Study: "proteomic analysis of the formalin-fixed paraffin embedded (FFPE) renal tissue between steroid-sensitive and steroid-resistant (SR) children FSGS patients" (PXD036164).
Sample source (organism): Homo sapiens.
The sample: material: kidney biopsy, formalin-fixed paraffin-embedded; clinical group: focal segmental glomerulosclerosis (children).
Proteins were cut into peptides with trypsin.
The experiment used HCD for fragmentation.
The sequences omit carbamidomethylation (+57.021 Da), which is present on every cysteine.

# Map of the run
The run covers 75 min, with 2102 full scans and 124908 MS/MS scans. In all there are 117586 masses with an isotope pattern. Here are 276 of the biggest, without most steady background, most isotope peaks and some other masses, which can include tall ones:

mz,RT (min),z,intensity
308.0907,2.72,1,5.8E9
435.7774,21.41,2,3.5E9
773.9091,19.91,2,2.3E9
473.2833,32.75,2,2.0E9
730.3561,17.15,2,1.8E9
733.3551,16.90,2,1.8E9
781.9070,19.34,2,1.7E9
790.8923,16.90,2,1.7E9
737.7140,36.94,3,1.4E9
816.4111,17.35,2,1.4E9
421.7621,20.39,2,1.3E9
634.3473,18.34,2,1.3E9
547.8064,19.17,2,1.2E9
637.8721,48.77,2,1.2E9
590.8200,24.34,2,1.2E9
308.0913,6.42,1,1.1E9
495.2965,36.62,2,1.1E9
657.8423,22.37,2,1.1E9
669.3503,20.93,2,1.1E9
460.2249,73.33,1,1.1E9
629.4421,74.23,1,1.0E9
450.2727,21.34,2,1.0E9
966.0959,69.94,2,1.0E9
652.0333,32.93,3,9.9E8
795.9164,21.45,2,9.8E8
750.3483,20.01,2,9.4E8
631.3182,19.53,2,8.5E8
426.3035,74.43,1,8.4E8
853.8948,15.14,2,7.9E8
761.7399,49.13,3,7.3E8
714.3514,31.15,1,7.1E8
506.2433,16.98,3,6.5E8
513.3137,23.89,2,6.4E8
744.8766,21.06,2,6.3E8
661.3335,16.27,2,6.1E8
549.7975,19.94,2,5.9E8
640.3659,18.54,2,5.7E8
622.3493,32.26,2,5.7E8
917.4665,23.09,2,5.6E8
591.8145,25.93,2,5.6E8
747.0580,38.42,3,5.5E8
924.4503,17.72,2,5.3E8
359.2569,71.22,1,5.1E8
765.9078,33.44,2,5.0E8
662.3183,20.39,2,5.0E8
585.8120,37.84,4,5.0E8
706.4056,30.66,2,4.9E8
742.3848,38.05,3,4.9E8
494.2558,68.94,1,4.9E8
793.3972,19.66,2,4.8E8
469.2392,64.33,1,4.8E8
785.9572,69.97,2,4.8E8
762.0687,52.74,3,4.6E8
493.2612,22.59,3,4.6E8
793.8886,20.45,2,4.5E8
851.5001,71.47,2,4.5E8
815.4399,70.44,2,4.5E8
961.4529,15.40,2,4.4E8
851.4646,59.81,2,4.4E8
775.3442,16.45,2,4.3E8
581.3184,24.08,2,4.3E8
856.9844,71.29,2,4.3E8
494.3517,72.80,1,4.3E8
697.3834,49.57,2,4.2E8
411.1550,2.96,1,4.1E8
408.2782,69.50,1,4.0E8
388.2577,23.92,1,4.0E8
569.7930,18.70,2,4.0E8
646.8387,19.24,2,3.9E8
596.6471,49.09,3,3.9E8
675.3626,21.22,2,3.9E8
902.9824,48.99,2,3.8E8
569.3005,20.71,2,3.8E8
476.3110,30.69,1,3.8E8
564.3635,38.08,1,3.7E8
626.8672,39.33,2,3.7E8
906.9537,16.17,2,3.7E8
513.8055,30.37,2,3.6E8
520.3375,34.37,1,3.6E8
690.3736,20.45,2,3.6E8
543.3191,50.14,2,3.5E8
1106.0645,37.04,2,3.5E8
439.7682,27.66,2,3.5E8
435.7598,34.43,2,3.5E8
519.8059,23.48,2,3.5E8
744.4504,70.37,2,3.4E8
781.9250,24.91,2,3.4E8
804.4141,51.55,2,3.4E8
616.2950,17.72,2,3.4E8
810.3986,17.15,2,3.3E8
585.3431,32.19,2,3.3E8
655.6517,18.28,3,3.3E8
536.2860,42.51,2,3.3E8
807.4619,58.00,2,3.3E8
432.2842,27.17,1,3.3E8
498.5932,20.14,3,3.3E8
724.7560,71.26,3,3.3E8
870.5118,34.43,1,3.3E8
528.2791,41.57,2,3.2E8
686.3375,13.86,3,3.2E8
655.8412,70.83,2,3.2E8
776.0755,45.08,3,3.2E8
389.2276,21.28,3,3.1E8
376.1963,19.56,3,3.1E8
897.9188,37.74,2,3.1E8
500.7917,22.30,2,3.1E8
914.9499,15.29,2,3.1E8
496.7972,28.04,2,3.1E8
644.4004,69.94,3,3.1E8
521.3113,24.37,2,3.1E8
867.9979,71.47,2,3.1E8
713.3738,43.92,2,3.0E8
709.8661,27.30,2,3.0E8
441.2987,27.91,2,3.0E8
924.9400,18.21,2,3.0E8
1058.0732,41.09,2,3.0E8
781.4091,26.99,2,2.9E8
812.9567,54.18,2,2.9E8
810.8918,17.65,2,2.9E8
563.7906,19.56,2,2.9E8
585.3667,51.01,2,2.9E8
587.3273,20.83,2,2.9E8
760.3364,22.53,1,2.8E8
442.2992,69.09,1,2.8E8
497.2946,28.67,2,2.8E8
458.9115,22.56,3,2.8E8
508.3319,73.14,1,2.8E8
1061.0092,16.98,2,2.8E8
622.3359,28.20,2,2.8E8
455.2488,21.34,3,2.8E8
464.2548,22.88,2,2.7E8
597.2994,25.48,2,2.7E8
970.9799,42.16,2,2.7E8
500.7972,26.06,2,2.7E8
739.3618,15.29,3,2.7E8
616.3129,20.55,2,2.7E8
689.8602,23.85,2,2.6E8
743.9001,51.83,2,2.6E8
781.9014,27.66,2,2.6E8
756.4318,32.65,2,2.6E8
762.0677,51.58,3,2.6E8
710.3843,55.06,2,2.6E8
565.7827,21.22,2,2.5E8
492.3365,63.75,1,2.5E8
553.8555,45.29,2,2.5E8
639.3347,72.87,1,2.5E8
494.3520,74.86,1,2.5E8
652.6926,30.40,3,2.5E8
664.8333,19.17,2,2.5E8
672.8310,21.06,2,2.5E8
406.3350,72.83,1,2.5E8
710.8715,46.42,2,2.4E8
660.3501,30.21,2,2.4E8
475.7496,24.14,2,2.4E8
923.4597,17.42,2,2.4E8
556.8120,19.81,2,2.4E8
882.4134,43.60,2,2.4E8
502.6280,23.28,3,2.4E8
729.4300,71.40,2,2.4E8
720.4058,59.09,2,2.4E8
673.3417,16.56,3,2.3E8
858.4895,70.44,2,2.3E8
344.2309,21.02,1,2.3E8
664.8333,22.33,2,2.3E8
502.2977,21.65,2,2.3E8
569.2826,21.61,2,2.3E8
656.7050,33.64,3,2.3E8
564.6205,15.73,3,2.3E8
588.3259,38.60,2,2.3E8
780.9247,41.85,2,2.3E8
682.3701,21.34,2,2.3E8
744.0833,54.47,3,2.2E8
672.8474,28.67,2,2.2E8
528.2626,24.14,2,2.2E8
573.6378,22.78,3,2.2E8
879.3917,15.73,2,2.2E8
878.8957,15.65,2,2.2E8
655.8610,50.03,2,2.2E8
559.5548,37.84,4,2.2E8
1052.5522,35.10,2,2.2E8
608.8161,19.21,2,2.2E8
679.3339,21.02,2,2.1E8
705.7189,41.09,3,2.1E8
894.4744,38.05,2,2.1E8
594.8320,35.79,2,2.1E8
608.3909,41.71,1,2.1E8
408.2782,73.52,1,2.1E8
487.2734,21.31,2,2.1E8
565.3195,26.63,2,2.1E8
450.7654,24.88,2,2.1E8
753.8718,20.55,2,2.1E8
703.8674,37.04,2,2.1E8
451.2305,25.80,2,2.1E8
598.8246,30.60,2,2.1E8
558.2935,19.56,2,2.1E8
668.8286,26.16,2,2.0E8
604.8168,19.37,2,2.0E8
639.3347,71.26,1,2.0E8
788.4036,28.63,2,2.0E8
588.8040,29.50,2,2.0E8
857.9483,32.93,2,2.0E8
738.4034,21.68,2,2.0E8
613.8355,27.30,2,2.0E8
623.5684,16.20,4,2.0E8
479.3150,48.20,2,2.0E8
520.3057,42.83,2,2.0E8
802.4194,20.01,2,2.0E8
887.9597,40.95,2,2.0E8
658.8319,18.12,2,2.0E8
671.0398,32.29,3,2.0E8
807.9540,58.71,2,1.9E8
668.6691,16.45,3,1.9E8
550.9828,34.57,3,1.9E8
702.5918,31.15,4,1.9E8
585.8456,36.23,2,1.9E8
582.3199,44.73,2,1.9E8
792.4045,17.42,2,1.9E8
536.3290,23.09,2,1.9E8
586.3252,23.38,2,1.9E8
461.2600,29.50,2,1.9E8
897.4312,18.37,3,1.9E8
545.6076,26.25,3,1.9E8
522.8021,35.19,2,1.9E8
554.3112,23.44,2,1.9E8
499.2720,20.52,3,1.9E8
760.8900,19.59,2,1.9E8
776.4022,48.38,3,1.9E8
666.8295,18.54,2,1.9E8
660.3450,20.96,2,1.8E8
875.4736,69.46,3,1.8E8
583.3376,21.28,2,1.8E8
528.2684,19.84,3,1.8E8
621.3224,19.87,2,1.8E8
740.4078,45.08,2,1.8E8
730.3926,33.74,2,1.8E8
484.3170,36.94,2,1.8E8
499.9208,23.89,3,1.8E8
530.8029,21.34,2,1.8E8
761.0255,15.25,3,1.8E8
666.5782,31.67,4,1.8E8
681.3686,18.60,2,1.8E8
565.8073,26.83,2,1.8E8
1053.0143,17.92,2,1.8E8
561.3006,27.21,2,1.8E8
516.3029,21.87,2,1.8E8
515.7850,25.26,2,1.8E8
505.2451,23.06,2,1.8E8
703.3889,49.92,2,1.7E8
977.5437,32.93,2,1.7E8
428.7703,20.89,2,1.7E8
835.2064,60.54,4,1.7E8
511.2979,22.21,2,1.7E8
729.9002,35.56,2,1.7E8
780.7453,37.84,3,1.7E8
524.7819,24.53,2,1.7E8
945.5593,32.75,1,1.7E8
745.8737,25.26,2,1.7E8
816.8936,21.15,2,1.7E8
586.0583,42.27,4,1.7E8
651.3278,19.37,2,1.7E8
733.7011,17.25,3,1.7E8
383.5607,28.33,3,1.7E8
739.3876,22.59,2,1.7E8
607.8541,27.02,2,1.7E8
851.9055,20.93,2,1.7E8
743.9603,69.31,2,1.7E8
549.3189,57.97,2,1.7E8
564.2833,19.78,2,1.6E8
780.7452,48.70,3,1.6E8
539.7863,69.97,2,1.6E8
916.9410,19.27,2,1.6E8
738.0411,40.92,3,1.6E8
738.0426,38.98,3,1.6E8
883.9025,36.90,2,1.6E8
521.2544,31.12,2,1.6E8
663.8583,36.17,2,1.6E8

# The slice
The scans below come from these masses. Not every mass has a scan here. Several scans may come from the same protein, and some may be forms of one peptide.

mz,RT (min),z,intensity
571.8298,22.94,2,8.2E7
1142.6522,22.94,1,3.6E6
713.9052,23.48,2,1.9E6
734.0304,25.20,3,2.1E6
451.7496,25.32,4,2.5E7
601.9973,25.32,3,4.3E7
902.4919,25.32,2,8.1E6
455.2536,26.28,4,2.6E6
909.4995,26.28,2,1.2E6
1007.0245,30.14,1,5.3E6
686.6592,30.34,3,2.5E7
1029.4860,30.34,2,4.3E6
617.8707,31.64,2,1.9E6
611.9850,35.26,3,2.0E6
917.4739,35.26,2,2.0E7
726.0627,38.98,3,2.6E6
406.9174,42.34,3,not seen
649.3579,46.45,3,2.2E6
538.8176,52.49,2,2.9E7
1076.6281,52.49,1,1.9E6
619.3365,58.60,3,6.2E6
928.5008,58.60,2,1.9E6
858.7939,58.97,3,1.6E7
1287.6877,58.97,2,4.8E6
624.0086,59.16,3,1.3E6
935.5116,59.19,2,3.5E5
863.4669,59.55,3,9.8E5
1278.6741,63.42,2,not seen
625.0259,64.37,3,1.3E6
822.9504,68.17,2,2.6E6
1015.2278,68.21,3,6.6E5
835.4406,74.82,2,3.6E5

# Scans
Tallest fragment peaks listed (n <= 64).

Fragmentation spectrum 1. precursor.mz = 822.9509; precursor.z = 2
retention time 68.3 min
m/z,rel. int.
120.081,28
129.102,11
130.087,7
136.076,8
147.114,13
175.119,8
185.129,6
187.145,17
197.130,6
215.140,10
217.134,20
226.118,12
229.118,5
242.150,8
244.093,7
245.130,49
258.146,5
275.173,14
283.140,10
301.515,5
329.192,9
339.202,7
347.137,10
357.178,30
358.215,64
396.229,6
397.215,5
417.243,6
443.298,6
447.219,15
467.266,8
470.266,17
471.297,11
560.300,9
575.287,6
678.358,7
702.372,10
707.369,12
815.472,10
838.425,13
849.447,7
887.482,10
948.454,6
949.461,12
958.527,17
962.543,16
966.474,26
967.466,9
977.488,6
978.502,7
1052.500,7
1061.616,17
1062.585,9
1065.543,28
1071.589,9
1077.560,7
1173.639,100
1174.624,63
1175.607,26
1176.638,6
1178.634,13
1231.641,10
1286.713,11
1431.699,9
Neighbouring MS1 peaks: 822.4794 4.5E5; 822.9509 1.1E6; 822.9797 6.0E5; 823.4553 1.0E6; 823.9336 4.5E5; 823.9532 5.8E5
Call: LAGPQLVQMFIGDGAK - 99%
Source protein: 26S proteasome regulatory subunit 6A (PSMC3, P17980)
Annotation: {"1065.543": "y10", "120.081": "imm(F)", "966.474": "y9", "447.219": "y5", "275.173": "y3", "838.425": "y8", "1178.634": "y11", "147.114": "y1", "949.461": "y9-NH3", "707.369": "y7", "226.118": "AGP internal", "129.102": "y1-H2O", "283.140": "GPQ internal", "702.372": "y13²⁺", "560.300": "y6", "242.150": "b3", "467.266": "b5", "130.087": "y1-NH3", "244.093": "DGA internal", "339.202": "b4", "396.229": "GPQL internal", "185.129": "b2", "948.454": "y9-H2O", "258.146": "y3-NH3"}

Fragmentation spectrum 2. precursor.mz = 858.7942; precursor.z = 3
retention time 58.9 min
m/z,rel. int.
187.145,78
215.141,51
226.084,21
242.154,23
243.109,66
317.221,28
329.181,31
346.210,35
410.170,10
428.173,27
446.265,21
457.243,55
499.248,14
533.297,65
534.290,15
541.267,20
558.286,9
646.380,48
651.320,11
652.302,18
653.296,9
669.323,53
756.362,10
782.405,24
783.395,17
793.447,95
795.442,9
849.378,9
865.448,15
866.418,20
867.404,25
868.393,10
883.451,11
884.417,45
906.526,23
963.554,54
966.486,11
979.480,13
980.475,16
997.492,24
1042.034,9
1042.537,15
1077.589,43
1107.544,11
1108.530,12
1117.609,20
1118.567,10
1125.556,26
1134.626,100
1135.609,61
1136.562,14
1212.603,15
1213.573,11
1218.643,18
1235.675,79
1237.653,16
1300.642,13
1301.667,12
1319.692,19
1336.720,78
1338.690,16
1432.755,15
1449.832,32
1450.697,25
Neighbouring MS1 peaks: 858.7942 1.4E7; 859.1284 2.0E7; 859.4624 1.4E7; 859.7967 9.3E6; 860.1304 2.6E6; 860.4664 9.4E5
Call: TLNQPDSQLQLTTGNGLFLSEGLK - 99%
Source protein: Alpha-1-antitrypsin (SERPINA1, P01009)
Annotation: {"1134.626": "y11", "793.447": "y7", "1235.675": "y12", "1336.720": "y13", "187.145": "a2", "243.109": "NQ internal", "533.297": "y5", "457.243": "b4", "963.554": "y9", "669.323": "b6", "215.141": "b2", "646.380": "y6", "884.417": "b8", "1077.589": "y10", "329.181": "b3", "317.221": "y3", "1125.556": "b10", "997.492": "b9", "906.526": "y8", "446.265": "y4", "541.267": "PDSQL internal", "1117.609": "y11-NH3", "1319.692": "y13-NH3", "652.302": "b6-NH3", "1218.643": "y12-NH3", "980.475": "b9-NH3", "1432.755": "y14-NH3", "979.480": "b9-H2O", "1108.530": "b10-NH3", "1107.544": "b10-H2O", "651.320": "b6-H2O", "756.362": "b7"}

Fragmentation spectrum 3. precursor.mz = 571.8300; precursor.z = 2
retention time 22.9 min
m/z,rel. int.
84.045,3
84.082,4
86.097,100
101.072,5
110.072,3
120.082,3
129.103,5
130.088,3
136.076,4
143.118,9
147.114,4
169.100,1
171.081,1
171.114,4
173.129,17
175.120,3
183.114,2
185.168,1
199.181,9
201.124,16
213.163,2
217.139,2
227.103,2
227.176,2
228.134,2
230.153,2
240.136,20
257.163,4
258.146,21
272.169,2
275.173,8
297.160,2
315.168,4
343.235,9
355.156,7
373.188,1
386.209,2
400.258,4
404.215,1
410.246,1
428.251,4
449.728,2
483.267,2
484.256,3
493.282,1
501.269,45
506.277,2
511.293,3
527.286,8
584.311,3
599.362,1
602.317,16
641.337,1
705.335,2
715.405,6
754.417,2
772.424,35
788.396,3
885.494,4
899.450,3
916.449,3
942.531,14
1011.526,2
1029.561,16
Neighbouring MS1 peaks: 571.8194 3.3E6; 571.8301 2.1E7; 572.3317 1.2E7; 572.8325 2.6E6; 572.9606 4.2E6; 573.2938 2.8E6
Call: ISGLGLTPEQK - 99%
Source protein: Apoptosis-inducing factor 1, mitochondrial (AIFM1, O95831)
Annotation: {"86.097": "imm(L/I)", "501.269": "y4", "772.424": "y7", "258.146": "b3", "240.136": "b3-H2O", "173.129": "a2", "1029.561": "y10", "602.317": "y5", "201.124": "b2", "942.531": "y9", "143.118": "GL-CO internal", "275.173": "y2", "715.405": "y6", "129.103": "y1-H2O", "101.072": "imm(Q)", "171.114": "GL internal", "315.168": "SGLG internal", "147.114": "y1", "84.082": "imm(K-NH3)", "257.163": "y2-H2O", "400.258": "a5", "428.251": "b5", "84.045": "imm(E-H2O)", "584.311": "y5-H2O", "130.088": "y1-NH3", "227.103": "PE internal", "386.209": "y3-H2O", "228.134": "GLG internal", "754.417": "y7-H2O", "183.114": "b2-H2O", "230.153": "a3", "506.277": "y10-H2O²⁺", "404.215": "y3", "410.246": "b5-H2O"}

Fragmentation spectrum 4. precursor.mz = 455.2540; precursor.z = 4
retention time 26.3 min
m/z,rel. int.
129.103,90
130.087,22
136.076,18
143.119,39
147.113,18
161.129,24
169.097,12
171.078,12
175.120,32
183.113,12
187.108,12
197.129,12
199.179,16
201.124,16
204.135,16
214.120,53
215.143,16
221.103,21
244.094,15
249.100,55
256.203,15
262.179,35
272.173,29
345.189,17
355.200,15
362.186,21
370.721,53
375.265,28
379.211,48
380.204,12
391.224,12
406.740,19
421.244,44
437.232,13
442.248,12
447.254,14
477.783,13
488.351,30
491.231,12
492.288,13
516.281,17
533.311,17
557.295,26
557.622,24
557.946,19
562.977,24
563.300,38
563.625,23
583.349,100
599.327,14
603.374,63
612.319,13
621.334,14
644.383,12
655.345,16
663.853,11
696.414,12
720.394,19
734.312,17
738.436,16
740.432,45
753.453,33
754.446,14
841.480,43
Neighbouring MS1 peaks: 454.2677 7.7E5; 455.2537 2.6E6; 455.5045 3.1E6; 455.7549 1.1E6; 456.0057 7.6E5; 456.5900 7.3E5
Call: unidentified

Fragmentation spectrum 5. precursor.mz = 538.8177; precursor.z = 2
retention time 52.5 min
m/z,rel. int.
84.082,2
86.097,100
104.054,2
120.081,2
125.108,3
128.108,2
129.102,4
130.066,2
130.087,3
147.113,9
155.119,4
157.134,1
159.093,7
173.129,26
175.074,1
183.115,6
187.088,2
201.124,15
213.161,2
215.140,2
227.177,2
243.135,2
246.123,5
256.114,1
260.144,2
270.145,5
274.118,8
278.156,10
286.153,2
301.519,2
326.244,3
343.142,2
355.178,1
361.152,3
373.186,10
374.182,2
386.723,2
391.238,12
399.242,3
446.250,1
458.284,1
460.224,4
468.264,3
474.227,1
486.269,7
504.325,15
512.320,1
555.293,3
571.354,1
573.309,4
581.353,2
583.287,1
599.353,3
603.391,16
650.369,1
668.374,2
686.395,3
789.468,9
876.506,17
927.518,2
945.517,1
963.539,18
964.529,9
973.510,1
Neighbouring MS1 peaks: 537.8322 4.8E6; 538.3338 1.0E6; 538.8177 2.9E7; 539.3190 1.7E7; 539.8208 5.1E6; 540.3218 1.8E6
Call: LSSWVLLMK - 99%
Source protein: Alpha-1-antitrypsin (SERPINA1, P01009)
Annotation: {"86.097": "imm(L/I)", "173.129": "a2", "963.539": "y8", "876.506": "y7", "603.391": "y5", "201.124": "b2", "504.325": "y4", "391.238": "y3", "373.186": "SWV internal", "278.156": "y2", "147.113": "y1", "789.468": "y6", "274.118": "SW internal", "159.093": "imm(W)", "183.115": "b2-H2O", "246.123": "SW-CO internal", "270.145": "b3-H2O", "129.102": "y1-H2O", "460.224": "SSWV internal", "573.309": "b5", "130.087": "y1-NH3", "555.293": "b5-H2O", "361.152": "SSW internal", "326.244": "VLL internal", "399.242": "WVL internal", "686.395": "b6", "343.142": "SSW-H2O internal", "227.177": "LL internal", "668.374": "b6-H2O", "84.082": "imm(K-NH3)", "213.161": "VL internal", "386.723": "y6-NH3²⁺", "260.144": "y2-H2O", "104.054": "imm(M)", "355.178": "SWV-H2O internal", "474.227": "b4", "945.517": "y8-H2O", "175.074": "SS internal"}

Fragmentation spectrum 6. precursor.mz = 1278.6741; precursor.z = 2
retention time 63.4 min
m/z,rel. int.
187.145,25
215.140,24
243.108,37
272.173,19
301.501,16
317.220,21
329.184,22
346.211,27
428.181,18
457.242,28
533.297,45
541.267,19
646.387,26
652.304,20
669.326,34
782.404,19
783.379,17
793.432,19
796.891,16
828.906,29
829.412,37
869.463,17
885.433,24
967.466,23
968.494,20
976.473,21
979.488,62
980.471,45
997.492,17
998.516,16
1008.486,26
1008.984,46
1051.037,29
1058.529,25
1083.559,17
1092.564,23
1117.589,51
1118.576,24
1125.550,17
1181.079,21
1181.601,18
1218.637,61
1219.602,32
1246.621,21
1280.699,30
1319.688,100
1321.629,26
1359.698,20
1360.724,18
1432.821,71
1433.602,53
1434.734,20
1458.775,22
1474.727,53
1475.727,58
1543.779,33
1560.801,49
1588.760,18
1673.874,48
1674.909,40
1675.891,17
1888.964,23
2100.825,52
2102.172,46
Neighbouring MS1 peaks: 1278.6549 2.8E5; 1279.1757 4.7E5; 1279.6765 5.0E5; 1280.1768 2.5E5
Call: unassigned

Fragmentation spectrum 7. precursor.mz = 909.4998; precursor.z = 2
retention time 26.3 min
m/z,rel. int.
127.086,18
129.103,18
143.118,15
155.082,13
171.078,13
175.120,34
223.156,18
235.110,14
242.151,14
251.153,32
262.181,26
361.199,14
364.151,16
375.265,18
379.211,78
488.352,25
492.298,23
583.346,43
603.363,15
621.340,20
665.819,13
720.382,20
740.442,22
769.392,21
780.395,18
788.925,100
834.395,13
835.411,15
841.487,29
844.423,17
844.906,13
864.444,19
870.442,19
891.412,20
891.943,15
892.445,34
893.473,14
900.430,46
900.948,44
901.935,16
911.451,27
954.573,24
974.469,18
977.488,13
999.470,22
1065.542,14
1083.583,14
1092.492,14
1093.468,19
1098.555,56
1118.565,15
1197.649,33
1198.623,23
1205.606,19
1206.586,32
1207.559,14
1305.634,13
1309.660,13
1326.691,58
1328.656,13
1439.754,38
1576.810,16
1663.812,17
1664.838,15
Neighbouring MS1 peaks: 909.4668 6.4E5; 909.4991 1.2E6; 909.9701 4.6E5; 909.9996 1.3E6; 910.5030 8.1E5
Call: unknown

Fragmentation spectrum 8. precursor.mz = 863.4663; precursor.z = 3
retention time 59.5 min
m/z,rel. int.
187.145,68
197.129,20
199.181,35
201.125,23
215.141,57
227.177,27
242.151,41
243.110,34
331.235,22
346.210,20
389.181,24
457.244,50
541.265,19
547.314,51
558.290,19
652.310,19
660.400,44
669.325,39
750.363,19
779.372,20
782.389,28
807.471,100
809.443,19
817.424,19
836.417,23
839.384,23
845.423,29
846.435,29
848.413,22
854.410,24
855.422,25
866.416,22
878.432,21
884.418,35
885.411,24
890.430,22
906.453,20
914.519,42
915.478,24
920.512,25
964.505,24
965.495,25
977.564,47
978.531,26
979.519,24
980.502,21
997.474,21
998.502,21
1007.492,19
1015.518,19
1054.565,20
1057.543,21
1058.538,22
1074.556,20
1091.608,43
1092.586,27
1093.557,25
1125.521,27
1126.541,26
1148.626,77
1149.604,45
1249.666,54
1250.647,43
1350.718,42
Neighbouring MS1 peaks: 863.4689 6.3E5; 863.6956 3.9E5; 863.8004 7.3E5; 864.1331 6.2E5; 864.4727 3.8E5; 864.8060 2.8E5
Against scan 2, the neutral mass is about 14.02 Da heavier. Recurring here: scan 2's b2, b4, b6 and b8. Shifted by that mass: scan 2's y3 to 331.235, y5 to 547.314, y6 to 660.400, y7 to 807.471, y9 to 977.564.
Call: TLNQPDSQLQLTTGNGLFLSEGLK[Methyl] - 65% / TLNQPDSQLQLTTGNGLFLSE[Methyl]GLK - 15%
Same sequence; the site is what is uncertain.
Source protein: Alpha-1-antitrypsin (SERPINA1, P01009), if the peptide is right
Annotation (first sequence): {"807.471": "y7", "1148.626": "y11", "187.145": "a2", "215.141": "b2", "1249.666": "y12", "547.314": "y5", "457.244": "b4", "977.564": "y9", "660.400": "y6", "1091.608": "y10", "1350.718": "y13", "242.151": "QL internal", "669.325": "b6", "884.418": "b8", "243.110": "NQ internal", "201.125": "LS internal", "331.235": "y3", "866.416": "b8-H2O", "197.129": "b2-H2O", "541.265": "PDSQL internal", "652.310": "b6-NH3"}

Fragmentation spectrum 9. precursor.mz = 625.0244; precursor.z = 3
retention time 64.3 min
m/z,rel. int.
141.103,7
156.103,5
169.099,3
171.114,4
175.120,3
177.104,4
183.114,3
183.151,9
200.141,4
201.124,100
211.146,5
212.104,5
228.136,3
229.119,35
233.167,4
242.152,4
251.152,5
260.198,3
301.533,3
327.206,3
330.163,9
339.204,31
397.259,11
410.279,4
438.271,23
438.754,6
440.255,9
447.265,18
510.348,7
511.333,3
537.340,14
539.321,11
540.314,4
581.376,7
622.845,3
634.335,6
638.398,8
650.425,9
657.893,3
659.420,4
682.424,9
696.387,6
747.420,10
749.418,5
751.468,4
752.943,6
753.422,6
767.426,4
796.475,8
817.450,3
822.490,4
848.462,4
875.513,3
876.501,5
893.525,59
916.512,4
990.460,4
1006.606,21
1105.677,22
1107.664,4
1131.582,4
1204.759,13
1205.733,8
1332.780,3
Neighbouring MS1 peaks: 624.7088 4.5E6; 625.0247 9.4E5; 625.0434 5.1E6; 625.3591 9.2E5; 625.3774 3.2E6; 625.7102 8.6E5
Call: APSIIFIDELDAIGTK[Methyl]R - 35%
Source protein: 26S proteasome regulatory subunit 6A (PSMC3, P17980), if the peptide is right
Annotation: {"141.103": "a2", "696.387": "y12²⁺", "659.420": "y6", "1131.582": "y10", "228.136": "a3", "622.845": "y11²⁺", "175.120": "y1", "169.099": "b2"}

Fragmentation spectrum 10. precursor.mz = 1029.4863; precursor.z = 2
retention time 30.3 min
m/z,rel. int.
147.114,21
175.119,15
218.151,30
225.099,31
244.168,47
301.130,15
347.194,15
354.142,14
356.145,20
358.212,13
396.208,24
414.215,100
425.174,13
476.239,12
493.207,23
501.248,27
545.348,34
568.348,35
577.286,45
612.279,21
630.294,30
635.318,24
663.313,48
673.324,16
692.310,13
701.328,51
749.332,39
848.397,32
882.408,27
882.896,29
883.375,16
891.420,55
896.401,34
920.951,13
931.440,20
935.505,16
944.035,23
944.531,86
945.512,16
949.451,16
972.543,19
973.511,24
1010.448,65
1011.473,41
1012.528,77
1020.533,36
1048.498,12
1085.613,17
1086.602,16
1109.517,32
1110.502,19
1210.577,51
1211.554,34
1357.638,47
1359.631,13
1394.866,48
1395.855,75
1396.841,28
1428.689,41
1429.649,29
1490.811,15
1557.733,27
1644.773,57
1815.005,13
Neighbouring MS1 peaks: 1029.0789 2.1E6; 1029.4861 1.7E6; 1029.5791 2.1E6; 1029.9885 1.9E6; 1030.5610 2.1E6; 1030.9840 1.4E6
Call: LYHSEAFTVNFGDTEEAK - 99%
Source protein: Alpha-1-antitrypsin (SERPINA1, P01009)
Annotation: {"414.215": "b3", "1010.448": "y9", "1644.773": "y15", "891.420": "y16²⁺", "1210.577": "y11", "701.328": "b6", "1357.638": "y12", "577.286": "y5", "1428.689": "y13", "749.332": "y7", "896.401": "y8", "1109.517": "y10", "848.397": "b7", "225.099": "HS internal", "218.151": "y2", "630.294": "b5", "882.896": "y16-NH3²⁺", "1557.733": "y14", "882.408": "y16-H2O²⁺", "501.248": "b4", "396.208": "b3-H2O", "147.114": "y1", "612.279": "b5-H2O", "931.440": "b8-H2O", "949.451": "b8", "347.194": "y3", "301.130": "YH internal", "354.142": "HSE internal", "692.310": "y6", "1048.498": "b9", "476.239": "y4"}

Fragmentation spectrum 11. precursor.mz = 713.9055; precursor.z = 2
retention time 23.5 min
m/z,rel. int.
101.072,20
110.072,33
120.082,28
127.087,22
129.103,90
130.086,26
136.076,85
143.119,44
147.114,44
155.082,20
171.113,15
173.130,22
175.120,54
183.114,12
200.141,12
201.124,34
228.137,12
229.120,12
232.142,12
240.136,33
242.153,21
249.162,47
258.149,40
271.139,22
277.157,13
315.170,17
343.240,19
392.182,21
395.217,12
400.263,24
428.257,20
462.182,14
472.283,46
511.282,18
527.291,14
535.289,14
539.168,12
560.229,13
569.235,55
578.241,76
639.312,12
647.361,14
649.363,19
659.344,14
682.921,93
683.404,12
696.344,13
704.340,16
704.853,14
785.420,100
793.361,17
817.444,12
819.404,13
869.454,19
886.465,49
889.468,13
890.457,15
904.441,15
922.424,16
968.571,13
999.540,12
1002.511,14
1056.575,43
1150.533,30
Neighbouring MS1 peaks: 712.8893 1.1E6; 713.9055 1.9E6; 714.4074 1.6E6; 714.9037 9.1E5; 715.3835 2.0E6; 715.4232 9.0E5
Compared with scan 3, this peptide measures about 284.15 Da heavier. The peaks in common include that scan's b2, b3, b5 and y1. Moved by the same mass: that scan's y4 to 785.420 (y6 here), y5 to 886.465 (y7 here), y6 to 999.540 (y8 here), y7 to 1056.575 (y9 here).
Call: ISGLGLTPEQK[Formyl]QK - 90%
Source protein: Apoptosis-inducing factor 1, mitochondrial (AIFM1, O95831)
Annotation: {"785.420": "y6", "129.103": "y1-H2O", "886.465": "y7", "147.114": "y1", "1056.575": "y9", "258.149": "b3", "201.124": "b2", "240.136": "b3-H2O", "130.086": "y1-NH3", "173.130": "a2", "428.257": "b5", "101.072": "imm(Q)", "315.170": "SGLG internal", "228.137": "GLG internal", "999.540": "y8", "639.312": "PEQK[Formyl]Q internal", "183.114": "b2-H2O"}

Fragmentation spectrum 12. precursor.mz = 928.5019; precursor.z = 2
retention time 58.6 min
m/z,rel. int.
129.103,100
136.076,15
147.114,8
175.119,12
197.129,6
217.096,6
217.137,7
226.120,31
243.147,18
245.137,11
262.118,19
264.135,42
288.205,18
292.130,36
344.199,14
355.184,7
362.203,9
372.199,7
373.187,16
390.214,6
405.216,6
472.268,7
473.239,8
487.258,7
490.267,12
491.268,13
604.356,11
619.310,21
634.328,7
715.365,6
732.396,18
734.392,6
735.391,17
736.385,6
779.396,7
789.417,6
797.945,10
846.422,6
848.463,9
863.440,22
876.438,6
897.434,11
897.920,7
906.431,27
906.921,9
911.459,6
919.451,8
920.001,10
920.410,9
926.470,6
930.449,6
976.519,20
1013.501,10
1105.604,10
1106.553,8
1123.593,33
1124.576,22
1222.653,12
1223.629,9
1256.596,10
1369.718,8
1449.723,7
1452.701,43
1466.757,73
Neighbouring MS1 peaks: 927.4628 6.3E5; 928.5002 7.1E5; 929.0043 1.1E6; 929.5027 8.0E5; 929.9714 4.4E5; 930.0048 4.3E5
Call: FNKPFVFLMIEQNTK - 99%
Source protein: Alpha-1-antitrypsin (SERPINA1, P01009)
Annotation: {"129.103": "y1-H2O", "1466.757": "y12", "1123.593": "y9", "1124.576": "b9", "863.440": "y7", "619.310": "y5", "976.519": "y8", "262.118": "b2", "243.147": "NK internal", "732.396": "y6", "735.391": "PFVFLM internal", "373.187": "b3-NH3", "344.199": "y3-H2O", "491.268": "PFVF internal", "490.267": "y4", "1222.653": "y10", "797.945": "y13²⁺", "362.203": "y3", "473.239": "y4-NH3", "1369.718": "y11", "1106.553": "y9-NH3", "147.114": "y1", "372.199": "b3-H2O", "487.258": "b4", "634.328": "b5", "1449.723": "y12-NH3", "789.417": "y13-NH3²⁺", "390.214": "b3", "846.422": "b14-H2O²⁺", "715.365": "y6-NH3"}

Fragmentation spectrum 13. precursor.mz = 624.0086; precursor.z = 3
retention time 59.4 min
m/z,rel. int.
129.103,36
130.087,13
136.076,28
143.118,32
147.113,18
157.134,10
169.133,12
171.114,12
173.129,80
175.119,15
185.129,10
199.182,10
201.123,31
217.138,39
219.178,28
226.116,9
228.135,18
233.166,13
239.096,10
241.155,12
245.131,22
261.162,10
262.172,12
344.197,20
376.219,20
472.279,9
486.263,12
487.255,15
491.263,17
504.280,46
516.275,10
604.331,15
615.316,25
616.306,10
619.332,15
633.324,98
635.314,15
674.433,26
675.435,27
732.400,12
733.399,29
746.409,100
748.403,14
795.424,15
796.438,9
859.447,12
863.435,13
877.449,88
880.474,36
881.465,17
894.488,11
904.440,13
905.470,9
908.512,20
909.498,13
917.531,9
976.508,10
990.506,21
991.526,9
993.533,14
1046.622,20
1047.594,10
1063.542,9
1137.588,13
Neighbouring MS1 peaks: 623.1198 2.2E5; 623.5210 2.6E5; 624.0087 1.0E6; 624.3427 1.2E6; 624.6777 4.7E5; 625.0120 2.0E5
Call: no peptide assigned

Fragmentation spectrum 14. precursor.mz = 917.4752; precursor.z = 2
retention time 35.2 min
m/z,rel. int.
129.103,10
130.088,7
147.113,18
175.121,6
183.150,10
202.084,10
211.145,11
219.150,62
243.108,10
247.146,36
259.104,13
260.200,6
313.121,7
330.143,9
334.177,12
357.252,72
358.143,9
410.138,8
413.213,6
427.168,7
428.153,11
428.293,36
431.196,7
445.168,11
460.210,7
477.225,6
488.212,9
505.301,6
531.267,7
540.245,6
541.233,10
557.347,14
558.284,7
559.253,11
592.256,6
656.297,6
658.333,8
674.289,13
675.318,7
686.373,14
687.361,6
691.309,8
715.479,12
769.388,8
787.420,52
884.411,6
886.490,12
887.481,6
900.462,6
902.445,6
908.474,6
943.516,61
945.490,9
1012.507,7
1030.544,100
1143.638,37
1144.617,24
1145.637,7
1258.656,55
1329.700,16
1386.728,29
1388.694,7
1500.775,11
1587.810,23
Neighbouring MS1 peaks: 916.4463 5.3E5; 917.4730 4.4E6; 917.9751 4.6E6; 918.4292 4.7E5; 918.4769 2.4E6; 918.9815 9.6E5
Call: VFSNGADLSGVTEEAPLK - 99%
Source protein: Alpha-1-antitrypsin (SERPINA1, P01009)
Annotation: {"1030.544": "y10", "357.252": "y3", "219.150": "a2", "943.516": "y9", "1258.656": "y12", "787.420": "y7", "1143.638": "y11", "428.293": "y4", "247.146": "b2", "1386.728": "y14", "1587.810": "y16", "147.113": "y1", "1329.700": "y13", "686.373": "y6", "259.104": "SNG internal", "674.289": "b7-NH3", "334.177": "b3", "886.490": "y8", "211.145": "PL internal", "559.253": "b6-NH3", "1500.775": "y15", "243.108": "NGA internal", "202.084": "SN internal", "129.103": "y1-H2O", "183.150": "PL-CO internal", "488.212": "b5-NH3", "330.143": "SNGA internal", "691.309": "b7", "431.196": "b4-NH3", "130.088": "y1-NH3", "260.200": "y2", "908.474": "precursor-H2O²⁺"}

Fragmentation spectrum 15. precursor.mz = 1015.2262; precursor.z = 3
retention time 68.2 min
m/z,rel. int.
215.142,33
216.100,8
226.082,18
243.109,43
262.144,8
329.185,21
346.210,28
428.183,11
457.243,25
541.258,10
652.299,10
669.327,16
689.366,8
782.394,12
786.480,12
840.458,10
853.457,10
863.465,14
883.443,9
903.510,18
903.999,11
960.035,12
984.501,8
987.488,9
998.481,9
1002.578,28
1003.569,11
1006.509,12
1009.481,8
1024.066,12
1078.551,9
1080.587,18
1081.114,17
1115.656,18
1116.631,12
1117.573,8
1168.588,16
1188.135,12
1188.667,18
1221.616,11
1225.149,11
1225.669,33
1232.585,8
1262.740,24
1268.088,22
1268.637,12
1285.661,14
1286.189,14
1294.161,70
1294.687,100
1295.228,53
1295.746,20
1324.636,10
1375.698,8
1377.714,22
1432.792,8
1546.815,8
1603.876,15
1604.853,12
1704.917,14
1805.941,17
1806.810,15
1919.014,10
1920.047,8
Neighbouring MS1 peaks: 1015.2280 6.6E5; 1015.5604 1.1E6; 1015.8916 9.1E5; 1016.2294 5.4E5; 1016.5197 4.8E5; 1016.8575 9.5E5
Call: TLNQPDSQLQLTTGNGLFLSEGLK[Methyl]LVDK - 30%
Source protein: Alpha-1-antitrypsin (SERPINA1, P01009), if the peptide is right
Annotation: {"215.142": "b2", "1002.578": "y9", "457.243": "b4", "1262.740": "y11", "329.185": "b3", "903.510": "y17²⁺", "1115.656": "y10", "669.327": "b6", "1603.876": "y15", "1285.661": "b24²⁺", "1024.066": "y19²⁺", "960.035": "y18²⁺", "1221.616": "b11-NH3", "652.299": "b6-NH3", "262.144": "y2"}

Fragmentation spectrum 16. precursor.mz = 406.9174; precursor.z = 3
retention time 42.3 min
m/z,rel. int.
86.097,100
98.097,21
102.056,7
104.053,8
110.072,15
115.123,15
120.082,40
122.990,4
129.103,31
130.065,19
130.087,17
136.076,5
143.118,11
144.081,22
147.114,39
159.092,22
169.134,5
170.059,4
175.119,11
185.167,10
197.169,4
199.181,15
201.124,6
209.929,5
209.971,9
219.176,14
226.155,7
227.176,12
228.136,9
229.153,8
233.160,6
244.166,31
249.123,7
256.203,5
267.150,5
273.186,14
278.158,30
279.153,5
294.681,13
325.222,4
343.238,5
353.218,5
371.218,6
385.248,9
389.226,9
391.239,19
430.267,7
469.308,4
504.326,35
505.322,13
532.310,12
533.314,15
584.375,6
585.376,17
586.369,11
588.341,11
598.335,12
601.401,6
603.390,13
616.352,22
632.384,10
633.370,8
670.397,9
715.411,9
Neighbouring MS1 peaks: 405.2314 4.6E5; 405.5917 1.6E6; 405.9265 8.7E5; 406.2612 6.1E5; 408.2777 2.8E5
Against scan 5, this peptide measures about 142.11 Da heavier. Recurring here: that scan's y1, y2, y3, y4 and y5. Shifted by that mass: that scan's b2 to 343.238 (b3 here), b5 to 715.411 (b6 here).
Call: K[Methyl]LSSWVLLMK - 90%
Source protein: Alpha-1-antitrypsin (SERPINA1, P01009)
Annotation: {"86.097": "imm(L/I)", "147.114": "y1", "504.326": "y4", "129.103": "y1-H2O", "278.158": "y2", "159.092": "imm(W)", "616.352": "b5", "391.239": "y3", "130.087": "y1-NH3", "199.181": "LL-CO internal", "115.123": "a1", "603.390": "y5", "227.176": "LL internal", "598.335": "b5-H2O", "586.369": "y5-NH3", "715.411": "b6", "104.053": "imm(M)", "430.267": "b4", "201.124": "LS internal", "256.203": "b2", "343.238": "b3", "325.222": "b3-H2O"}

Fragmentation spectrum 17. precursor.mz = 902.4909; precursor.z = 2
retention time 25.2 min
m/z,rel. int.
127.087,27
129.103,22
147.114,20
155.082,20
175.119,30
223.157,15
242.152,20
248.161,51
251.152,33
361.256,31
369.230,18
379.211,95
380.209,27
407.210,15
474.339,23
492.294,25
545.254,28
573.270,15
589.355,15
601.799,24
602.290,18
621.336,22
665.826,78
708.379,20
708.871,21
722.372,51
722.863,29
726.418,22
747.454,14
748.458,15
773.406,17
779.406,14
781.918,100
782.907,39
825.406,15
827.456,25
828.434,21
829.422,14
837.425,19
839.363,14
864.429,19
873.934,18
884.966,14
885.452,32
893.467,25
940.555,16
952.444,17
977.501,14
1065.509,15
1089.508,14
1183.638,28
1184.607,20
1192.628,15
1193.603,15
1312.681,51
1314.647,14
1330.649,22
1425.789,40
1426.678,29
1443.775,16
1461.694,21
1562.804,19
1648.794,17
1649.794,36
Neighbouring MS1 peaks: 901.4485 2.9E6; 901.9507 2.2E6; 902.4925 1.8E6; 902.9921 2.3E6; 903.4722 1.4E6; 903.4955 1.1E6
Call: LQHLENELTHDIITK - 99%
Source protein: Alpha-1-antitrypsin (SERPINA1, P01009)
Annotation: {"781.918": "y13²⁺", "379.211": "b3", "665.826": "b11²⁺", "1312.681": "y11", "722.372": "b12²⁺", "248.161": "y2", "251.152": "HL internal", "1426.678": "b12-NH3", "1183.638": "y10", "893.467": "precursor-H2O²⁺", "492.294": "b4", "827.456": "y7", "129.103": "y1-H2O", "726.418": "y6", "1330.649": "b11", "621.336": "b5", "147.114": "y1", "242.152": "b2", "1562.804": "y13", "837.425": "y14-NH3²⁺", "864.429": "b7", "773.406": "y13-NH3²⁺", "940.555": "y8", "223.157": "HL-CO internal", "589.355": "y5", "977.501": "b8", "829.422": "b14²⁺"}

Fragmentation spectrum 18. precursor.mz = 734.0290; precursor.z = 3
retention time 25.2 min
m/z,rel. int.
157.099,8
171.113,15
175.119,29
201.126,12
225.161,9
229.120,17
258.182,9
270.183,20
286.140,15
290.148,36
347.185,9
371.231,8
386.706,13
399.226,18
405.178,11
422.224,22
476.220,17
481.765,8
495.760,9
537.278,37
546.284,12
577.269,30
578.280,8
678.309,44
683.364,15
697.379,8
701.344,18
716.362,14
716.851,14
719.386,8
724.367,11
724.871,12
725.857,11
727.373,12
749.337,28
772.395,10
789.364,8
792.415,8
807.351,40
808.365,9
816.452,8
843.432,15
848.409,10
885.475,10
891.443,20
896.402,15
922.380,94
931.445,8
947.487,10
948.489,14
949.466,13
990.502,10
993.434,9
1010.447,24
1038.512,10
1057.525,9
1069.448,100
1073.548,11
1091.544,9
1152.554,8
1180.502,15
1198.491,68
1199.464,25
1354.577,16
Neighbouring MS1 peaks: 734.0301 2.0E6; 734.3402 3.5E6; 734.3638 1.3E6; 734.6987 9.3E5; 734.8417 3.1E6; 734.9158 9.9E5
Call: KLYHSE[Methyl]AFTVNFGDTEEAK - 20% / K[Methyl]LYHSEAFTVNFGDTEEAK - 15%
Same sequence; the site is what is uncertain.
Source protein: Alpha-1-antitrypsin (SERPINA1, P01009), if the peptide is right
Annotation (first sequence): {"537.278": "b9-H2O²⁺", "749.337": "y7", "1010.447": "y9", "422.224": "b7²⁺", "896.402": "y8", "843.432": "b7", "386.706": "b6²⁺", "201.126": "y2-NH3", "546.284": "b9²⁺", "1073.548": "b9-H2O", "990.502": "b8", "772.395": "b6", "495.760": "b8²⁺", "225.161": "b2-NH3", "993.434": "y9-NH3", "1091.544": "b9"}

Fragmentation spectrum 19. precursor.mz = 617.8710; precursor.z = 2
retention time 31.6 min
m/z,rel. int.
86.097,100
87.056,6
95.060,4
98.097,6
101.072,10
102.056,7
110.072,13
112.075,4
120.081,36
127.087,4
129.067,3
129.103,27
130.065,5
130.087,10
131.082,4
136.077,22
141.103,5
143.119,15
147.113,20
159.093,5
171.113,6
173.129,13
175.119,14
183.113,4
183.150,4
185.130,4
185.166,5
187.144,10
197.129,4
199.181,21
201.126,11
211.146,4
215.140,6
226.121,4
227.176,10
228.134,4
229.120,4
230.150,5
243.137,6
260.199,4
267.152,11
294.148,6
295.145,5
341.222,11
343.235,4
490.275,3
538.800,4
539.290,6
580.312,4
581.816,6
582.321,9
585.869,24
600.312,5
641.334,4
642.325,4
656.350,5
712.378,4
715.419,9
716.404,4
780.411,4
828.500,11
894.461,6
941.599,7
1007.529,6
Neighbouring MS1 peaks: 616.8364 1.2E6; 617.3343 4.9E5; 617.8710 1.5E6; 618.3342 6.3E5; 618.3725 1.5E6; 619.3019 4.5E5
Against scan 16, the neutral mass is about 16.00 Da heavier. Shared peaks include that scan's b3, b6 and y1. Moved by the same mass: that scan's y2 to 294.148.
Call: K[Methyl]LSSWVLLM[Oxidation]K - 70%
Source protein: Alpha-1-antitrypsin (SERPINA1, P01009), if the peptide is right
Annotation: {"86.097": "imm(L/I)", "129.103": "y1-H2O", "585.869": "precursor-CH4SO²⁺", "147.113": "y1", "828.500": "b7", "130.087": "y1-NH3", "715.419": "b6", "941.599": "b8", "294.148": "y2", "159.093": "imm(W)", "230.150": "y2-CH4SO", "343.235": "b3", "490.275": "y8²⁺"}

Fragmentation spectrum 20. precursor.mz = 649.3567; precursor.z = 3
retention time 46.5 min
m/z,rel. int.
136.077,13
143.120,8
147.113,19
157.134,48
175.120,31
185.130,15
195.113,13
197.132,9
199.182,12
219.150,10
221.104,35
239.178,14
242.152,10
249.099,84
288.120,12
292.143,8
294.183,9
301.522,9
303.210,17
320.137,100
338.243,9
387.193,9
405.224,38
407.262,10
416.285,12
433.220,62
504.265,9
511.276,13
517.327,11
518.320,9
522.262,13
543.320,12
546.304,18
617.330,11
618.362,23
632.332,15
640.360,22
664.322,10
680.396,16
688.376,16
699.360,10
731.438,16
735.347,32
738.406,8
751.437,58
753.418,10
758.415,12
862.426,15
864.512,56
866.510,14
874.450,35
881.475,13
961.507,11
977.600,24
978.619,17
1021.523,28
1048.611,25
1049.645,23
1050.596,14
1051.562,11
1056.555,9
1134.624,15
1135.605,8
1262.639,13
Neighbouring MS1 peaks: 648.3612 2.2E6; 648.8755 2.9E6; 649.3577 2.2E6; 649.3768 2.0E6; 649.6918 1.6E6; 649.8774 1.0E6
Call: ALGTEVIQLFPEK[Methyl]GNMGK - 30% / ALGTEVIQLFPE[Methyl]KGNMGK - 10%
Same sequence; the site is what is uncertain.
Source protein: Apoptosis-inducing factor 1, mitochondrial (AIFM1, O95831), if the peptide is right
Annotation (first sequence): {"157.134": "a2", "874.450": "y8", "1021.523": "y9", "147.113": "y1", "688.376": "y12²⁺", "1134.624": "y10", "185.130": "b2", "881.475": "y16²⁺", "242.152": "b3"}

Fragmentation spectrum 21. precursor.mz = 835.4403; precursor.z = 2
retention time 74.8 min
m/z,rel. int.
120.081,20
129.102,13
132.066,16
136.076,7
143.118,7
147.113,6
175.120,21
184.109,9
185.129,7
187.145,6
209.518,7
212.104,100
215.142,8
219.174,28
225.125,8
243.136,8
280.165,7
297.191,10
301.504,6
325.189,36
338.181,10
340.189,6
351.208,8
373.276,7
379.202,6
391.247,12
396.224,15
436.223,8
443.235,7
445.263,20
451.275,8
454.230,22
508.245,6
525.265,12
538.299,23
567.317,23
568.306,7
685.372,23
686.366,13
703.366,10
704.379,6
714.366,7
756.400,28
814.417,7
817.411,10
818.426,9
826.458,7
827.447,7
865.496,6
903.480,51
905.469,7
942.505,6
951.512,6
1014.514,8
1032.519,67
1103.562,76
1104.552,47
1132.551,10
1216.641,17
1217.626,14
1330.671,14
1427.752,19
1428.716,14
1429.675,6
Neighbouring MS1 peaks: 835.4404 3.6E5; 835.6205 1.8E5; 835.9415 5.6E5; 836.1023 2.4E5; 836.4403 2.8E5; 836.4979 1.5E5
Call: [Formyl]-ITPNLAEFAFSLYR - 85%
Source protein: Alpha-1-antitrypsin (SERPINA1, P01009)
Annotation: {"212.104": "PN internal", "1103.562": "y9", "1032.519": "y8", "903.480": "y7", "325.189": "PNL internal", "756.400": "y6", "538.299": "y4", "685.372": "y5", "567.317": "b5", "454.230": "b4", "175.120": "y1", "120.081": "imm(F)", "1427.752": "y12", "1216.641": "y10", "396.224": "PNLA internal", "1330.671": "y11", "338.181": "y2", "1132.551": "b10", "184.109": "PN-CO internal", "243.136": "b2", "436.223": "b4-H2O", "451.275": "y3", "1014.514": "y8-H2O", "225.125": "b2-H2O", "215.142": "a2", "136.076": "imm(Y)", "185.129": "LA internal", "714.366": "y12²⁺", "443.235": "y7-H2O²⁺", "508.245": "y8-NH3²⁺", "340.189": "b3"}

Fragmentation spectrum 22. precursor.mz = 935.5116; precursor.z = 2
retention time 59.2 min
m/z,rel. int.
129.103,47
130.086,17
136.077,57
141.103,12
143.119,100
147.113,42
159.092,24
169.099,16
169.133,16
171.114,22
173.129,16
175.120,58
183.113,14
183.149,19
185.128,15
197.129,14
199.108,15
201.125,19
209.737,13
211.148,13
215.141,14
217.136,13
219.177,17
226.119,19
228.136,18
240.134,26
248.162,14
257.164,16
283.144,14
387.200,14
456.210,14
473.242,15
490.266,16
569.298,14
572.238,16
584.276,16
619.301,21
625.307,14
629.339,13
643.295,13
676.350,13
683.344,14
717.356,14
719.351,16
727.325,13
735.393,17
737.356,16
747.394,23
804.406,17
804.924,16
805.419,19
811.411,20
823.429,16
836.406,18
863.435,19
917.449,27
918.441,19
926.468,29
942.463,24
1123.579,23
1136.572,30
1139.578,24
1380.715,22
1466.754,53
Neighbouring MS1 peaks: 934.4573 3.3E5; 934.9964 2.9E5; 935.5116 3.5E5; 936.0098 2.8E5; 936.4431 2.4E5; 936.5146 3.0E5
Relative to scan 12, this peptide measures about 14.02 Da heavier. Shared peaks include that scan's y1, y4, y5, y7, y9 and y12.
Call: FNK[Methyl]PFVFLMIEQNTK - 85%
Source protein: Alpha-1-antitrypsin (SERPINA1, P01009)
Annotation: {"1466.754": "y12", "129.103": "y1-H2O", "147.113": "y1", "1123.579": "y9", "1380.715": "b11", "619.301": "y5", "863.435": "y7", "130.086": "y1-NH3", "490.266": "y4", "473.242": "y4-NH3", "387.200": "b3-NH3", "248.162": "y2", "676.350": "y11-H2O²⁺"}

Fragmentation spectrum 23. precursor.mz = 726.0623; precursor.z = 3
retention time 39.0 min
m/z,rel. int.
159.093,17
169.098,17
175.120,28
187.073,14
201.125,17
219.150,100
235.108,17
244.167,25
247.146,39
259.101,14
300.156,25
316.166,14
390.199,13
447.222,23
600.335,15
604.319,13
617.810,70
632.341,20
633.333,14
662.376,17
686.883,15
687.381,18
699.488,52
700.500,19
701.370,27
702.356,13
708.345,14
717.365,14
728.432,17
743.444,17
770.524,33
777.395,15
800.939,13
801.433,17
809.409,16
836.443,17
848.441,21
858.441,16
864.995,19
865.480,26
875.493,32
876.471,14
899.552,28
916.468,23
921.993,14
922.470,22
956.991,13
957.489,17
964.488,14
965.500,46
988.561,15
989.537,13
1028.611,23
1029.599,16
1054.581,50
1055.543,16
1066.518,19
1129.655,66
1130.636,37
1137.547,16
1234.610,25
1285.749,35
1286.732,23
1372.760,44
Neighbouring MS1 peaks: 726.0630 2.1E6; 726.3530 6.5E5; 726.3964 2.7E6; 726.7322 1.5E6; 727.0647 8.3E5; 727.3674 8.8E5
Compared with scan 14, the neutral mass is about 342.23 Da heavier. The peaks in common include that scan's b2. Moved by the same mass: scan 14's y3 to 699.488 (y6 here), y4 to 770.524 (y7 here), y6 to 1028.611 (y9 here), y7 to 1129.655 (y10 here), y9 to 1285.749 (y12 here).
Call: VFSNGADLSGVTEEAPLK[Methyl]LSK - 75% / VFSNGADLSGVTEEAPLKLSK[Methyl] - 5%
Same sequence; the site is what is uncertain.
Source protein: Alpha-1-antitrypsin (SERPINA1, P01009)
Annotation (first sequence): {"219.150": "a2", "1129.655": "y10", "699.488": "y6", "965.500": "y19²⁺", "1372.760": "y13", "247.146": "b2", "1285.749": "y12", "770.524": "y7", "899.552": "y8", "300.156": "ADL internal", "1028.611": "y9", "864.995": "y17²⁺", "687.381": "y13²⁺ iso1", "743.444": "y14²⁺", "957.489": "y19-NH3²⁺ iso1", "686.883": "y13²⁺", "316.166": "b3-H2O", "921.993": "y18²⁺", "800.939": "y15²⁺", "956.991": "y19-NH3²⁺"}

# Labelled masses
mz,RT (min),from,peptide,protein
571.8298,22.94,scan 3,ISGLGLTPEQK,AIFM1
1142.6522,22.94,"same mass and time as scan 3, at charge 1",ISGLGLTPEQK,AIFM1
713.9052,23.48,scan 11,ISGLGLTPEQK[Formyl]QK,AIFM1
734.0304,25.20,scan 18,KLYHSE[Methyl]AFTVNFGDTEEAK (only a guess),"SERPINA1, if the peptide is right"
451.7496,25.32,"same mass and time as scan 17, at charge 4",LQHLENELTHDIITK,SERPINA1
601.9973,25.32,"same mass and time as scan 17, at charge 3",LQHLENELTHDIITK,SERPINA1
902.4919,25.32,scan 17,LQHLENELTHDIITK,SERPINA1
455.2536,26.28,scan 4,not assigned,-
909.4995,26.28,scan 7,not assigned,-
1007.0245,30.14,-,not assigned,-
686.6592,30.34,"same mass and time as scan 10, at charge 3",LYHSEAFTVNFGDTEEAK,SERPINA1
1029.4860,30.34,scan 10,LYHSEAFTVNFGDTEEAK,SERPINA1
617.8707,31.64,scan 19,K[Methyl]LSSWVLLM[Oxidation]K (uncertain),"SERPINA1, if the peptide is right"
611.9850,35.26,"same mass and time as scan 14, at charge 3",VFSNGADLSGVTEEAPLK,SERPINA1
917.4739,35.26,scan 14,VFSNGADLSGVTEEAPLK,SERPINA1
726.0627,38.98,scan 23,VFSNGADLSGVTEEAPLK[Methyl]LSK (site uncertain),SERPINA1
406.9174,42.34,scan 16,K[Methyl]LSSWVLLMK,SERPINA1
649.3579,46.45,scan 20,ALGTEVIQLFPEK[Methyl]GNMGK (only a guess),"AIFM1, if the peptide is right"
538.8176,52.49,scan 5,LSSWVLLMK,SERPINA1
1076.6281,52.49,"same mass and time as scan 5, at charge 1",LSSWVLLMK,SERPINA1
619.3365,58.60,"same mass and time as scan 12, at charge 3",FNKPFVFLMIEQNTK,SERPINA1
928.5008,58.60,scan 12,FNKPFVFLMIEQNTK,SERPINA1
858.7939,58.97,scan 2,TLNQPDSQLQLTTGNGLFLSEGLK,SERPINA1
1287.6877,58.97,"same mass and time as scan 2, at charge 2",TLNQPDSQLQLTTGNGLFLSEGLK,SERPINA1
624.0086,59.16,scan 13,not assigned,-
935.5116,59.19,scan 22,FNK[Methyl]PFVFLMIEQNTK,SERPINA1
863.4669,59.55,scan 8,TLNQPDSQLQLTTGNGLFLSEGLK[Methyl] (uncertain),"SERPINA1, if the peptide is right"
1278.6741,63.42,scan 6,not assigned,-
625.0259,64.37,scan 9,APSIIFIDELDAIGTK[Methyl]R (only a guess),"PSMC3, if the peptide is right"
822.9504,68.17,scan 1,LAGPQLVQMFIGDGAK,PSMC3
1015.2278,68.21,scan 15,TLNQPDSQLQLTTGNGLFLSEGLK[Methyl]LVDK (only a guess),"SERPINA1, if the peptide is right"
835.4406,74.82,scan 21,[Formyl]-ITPNLAEFAFSLYR,SERPINA1

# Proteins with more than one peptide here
- Scans 2, 5, 10, 12, 14, 16, 17, 21, 22 and 23: 9 peptides of Alpha-1-antitrypsin (SERPINA1, P01009). These scans cover residues 50-63, 126-149, 161-178, 258-267, 284-298, 335-355 and 390-404 of its 418 residues. Scans 8, 15, 18 and 19 may belong here too.
- Scans 3 and 11: 2 peptides of Apoptosis-inducing factor 1, mitochondrial (AIFM1, O95831). These scans cover residues 99-111 of its 613 residues. Scan 20 may belong here too.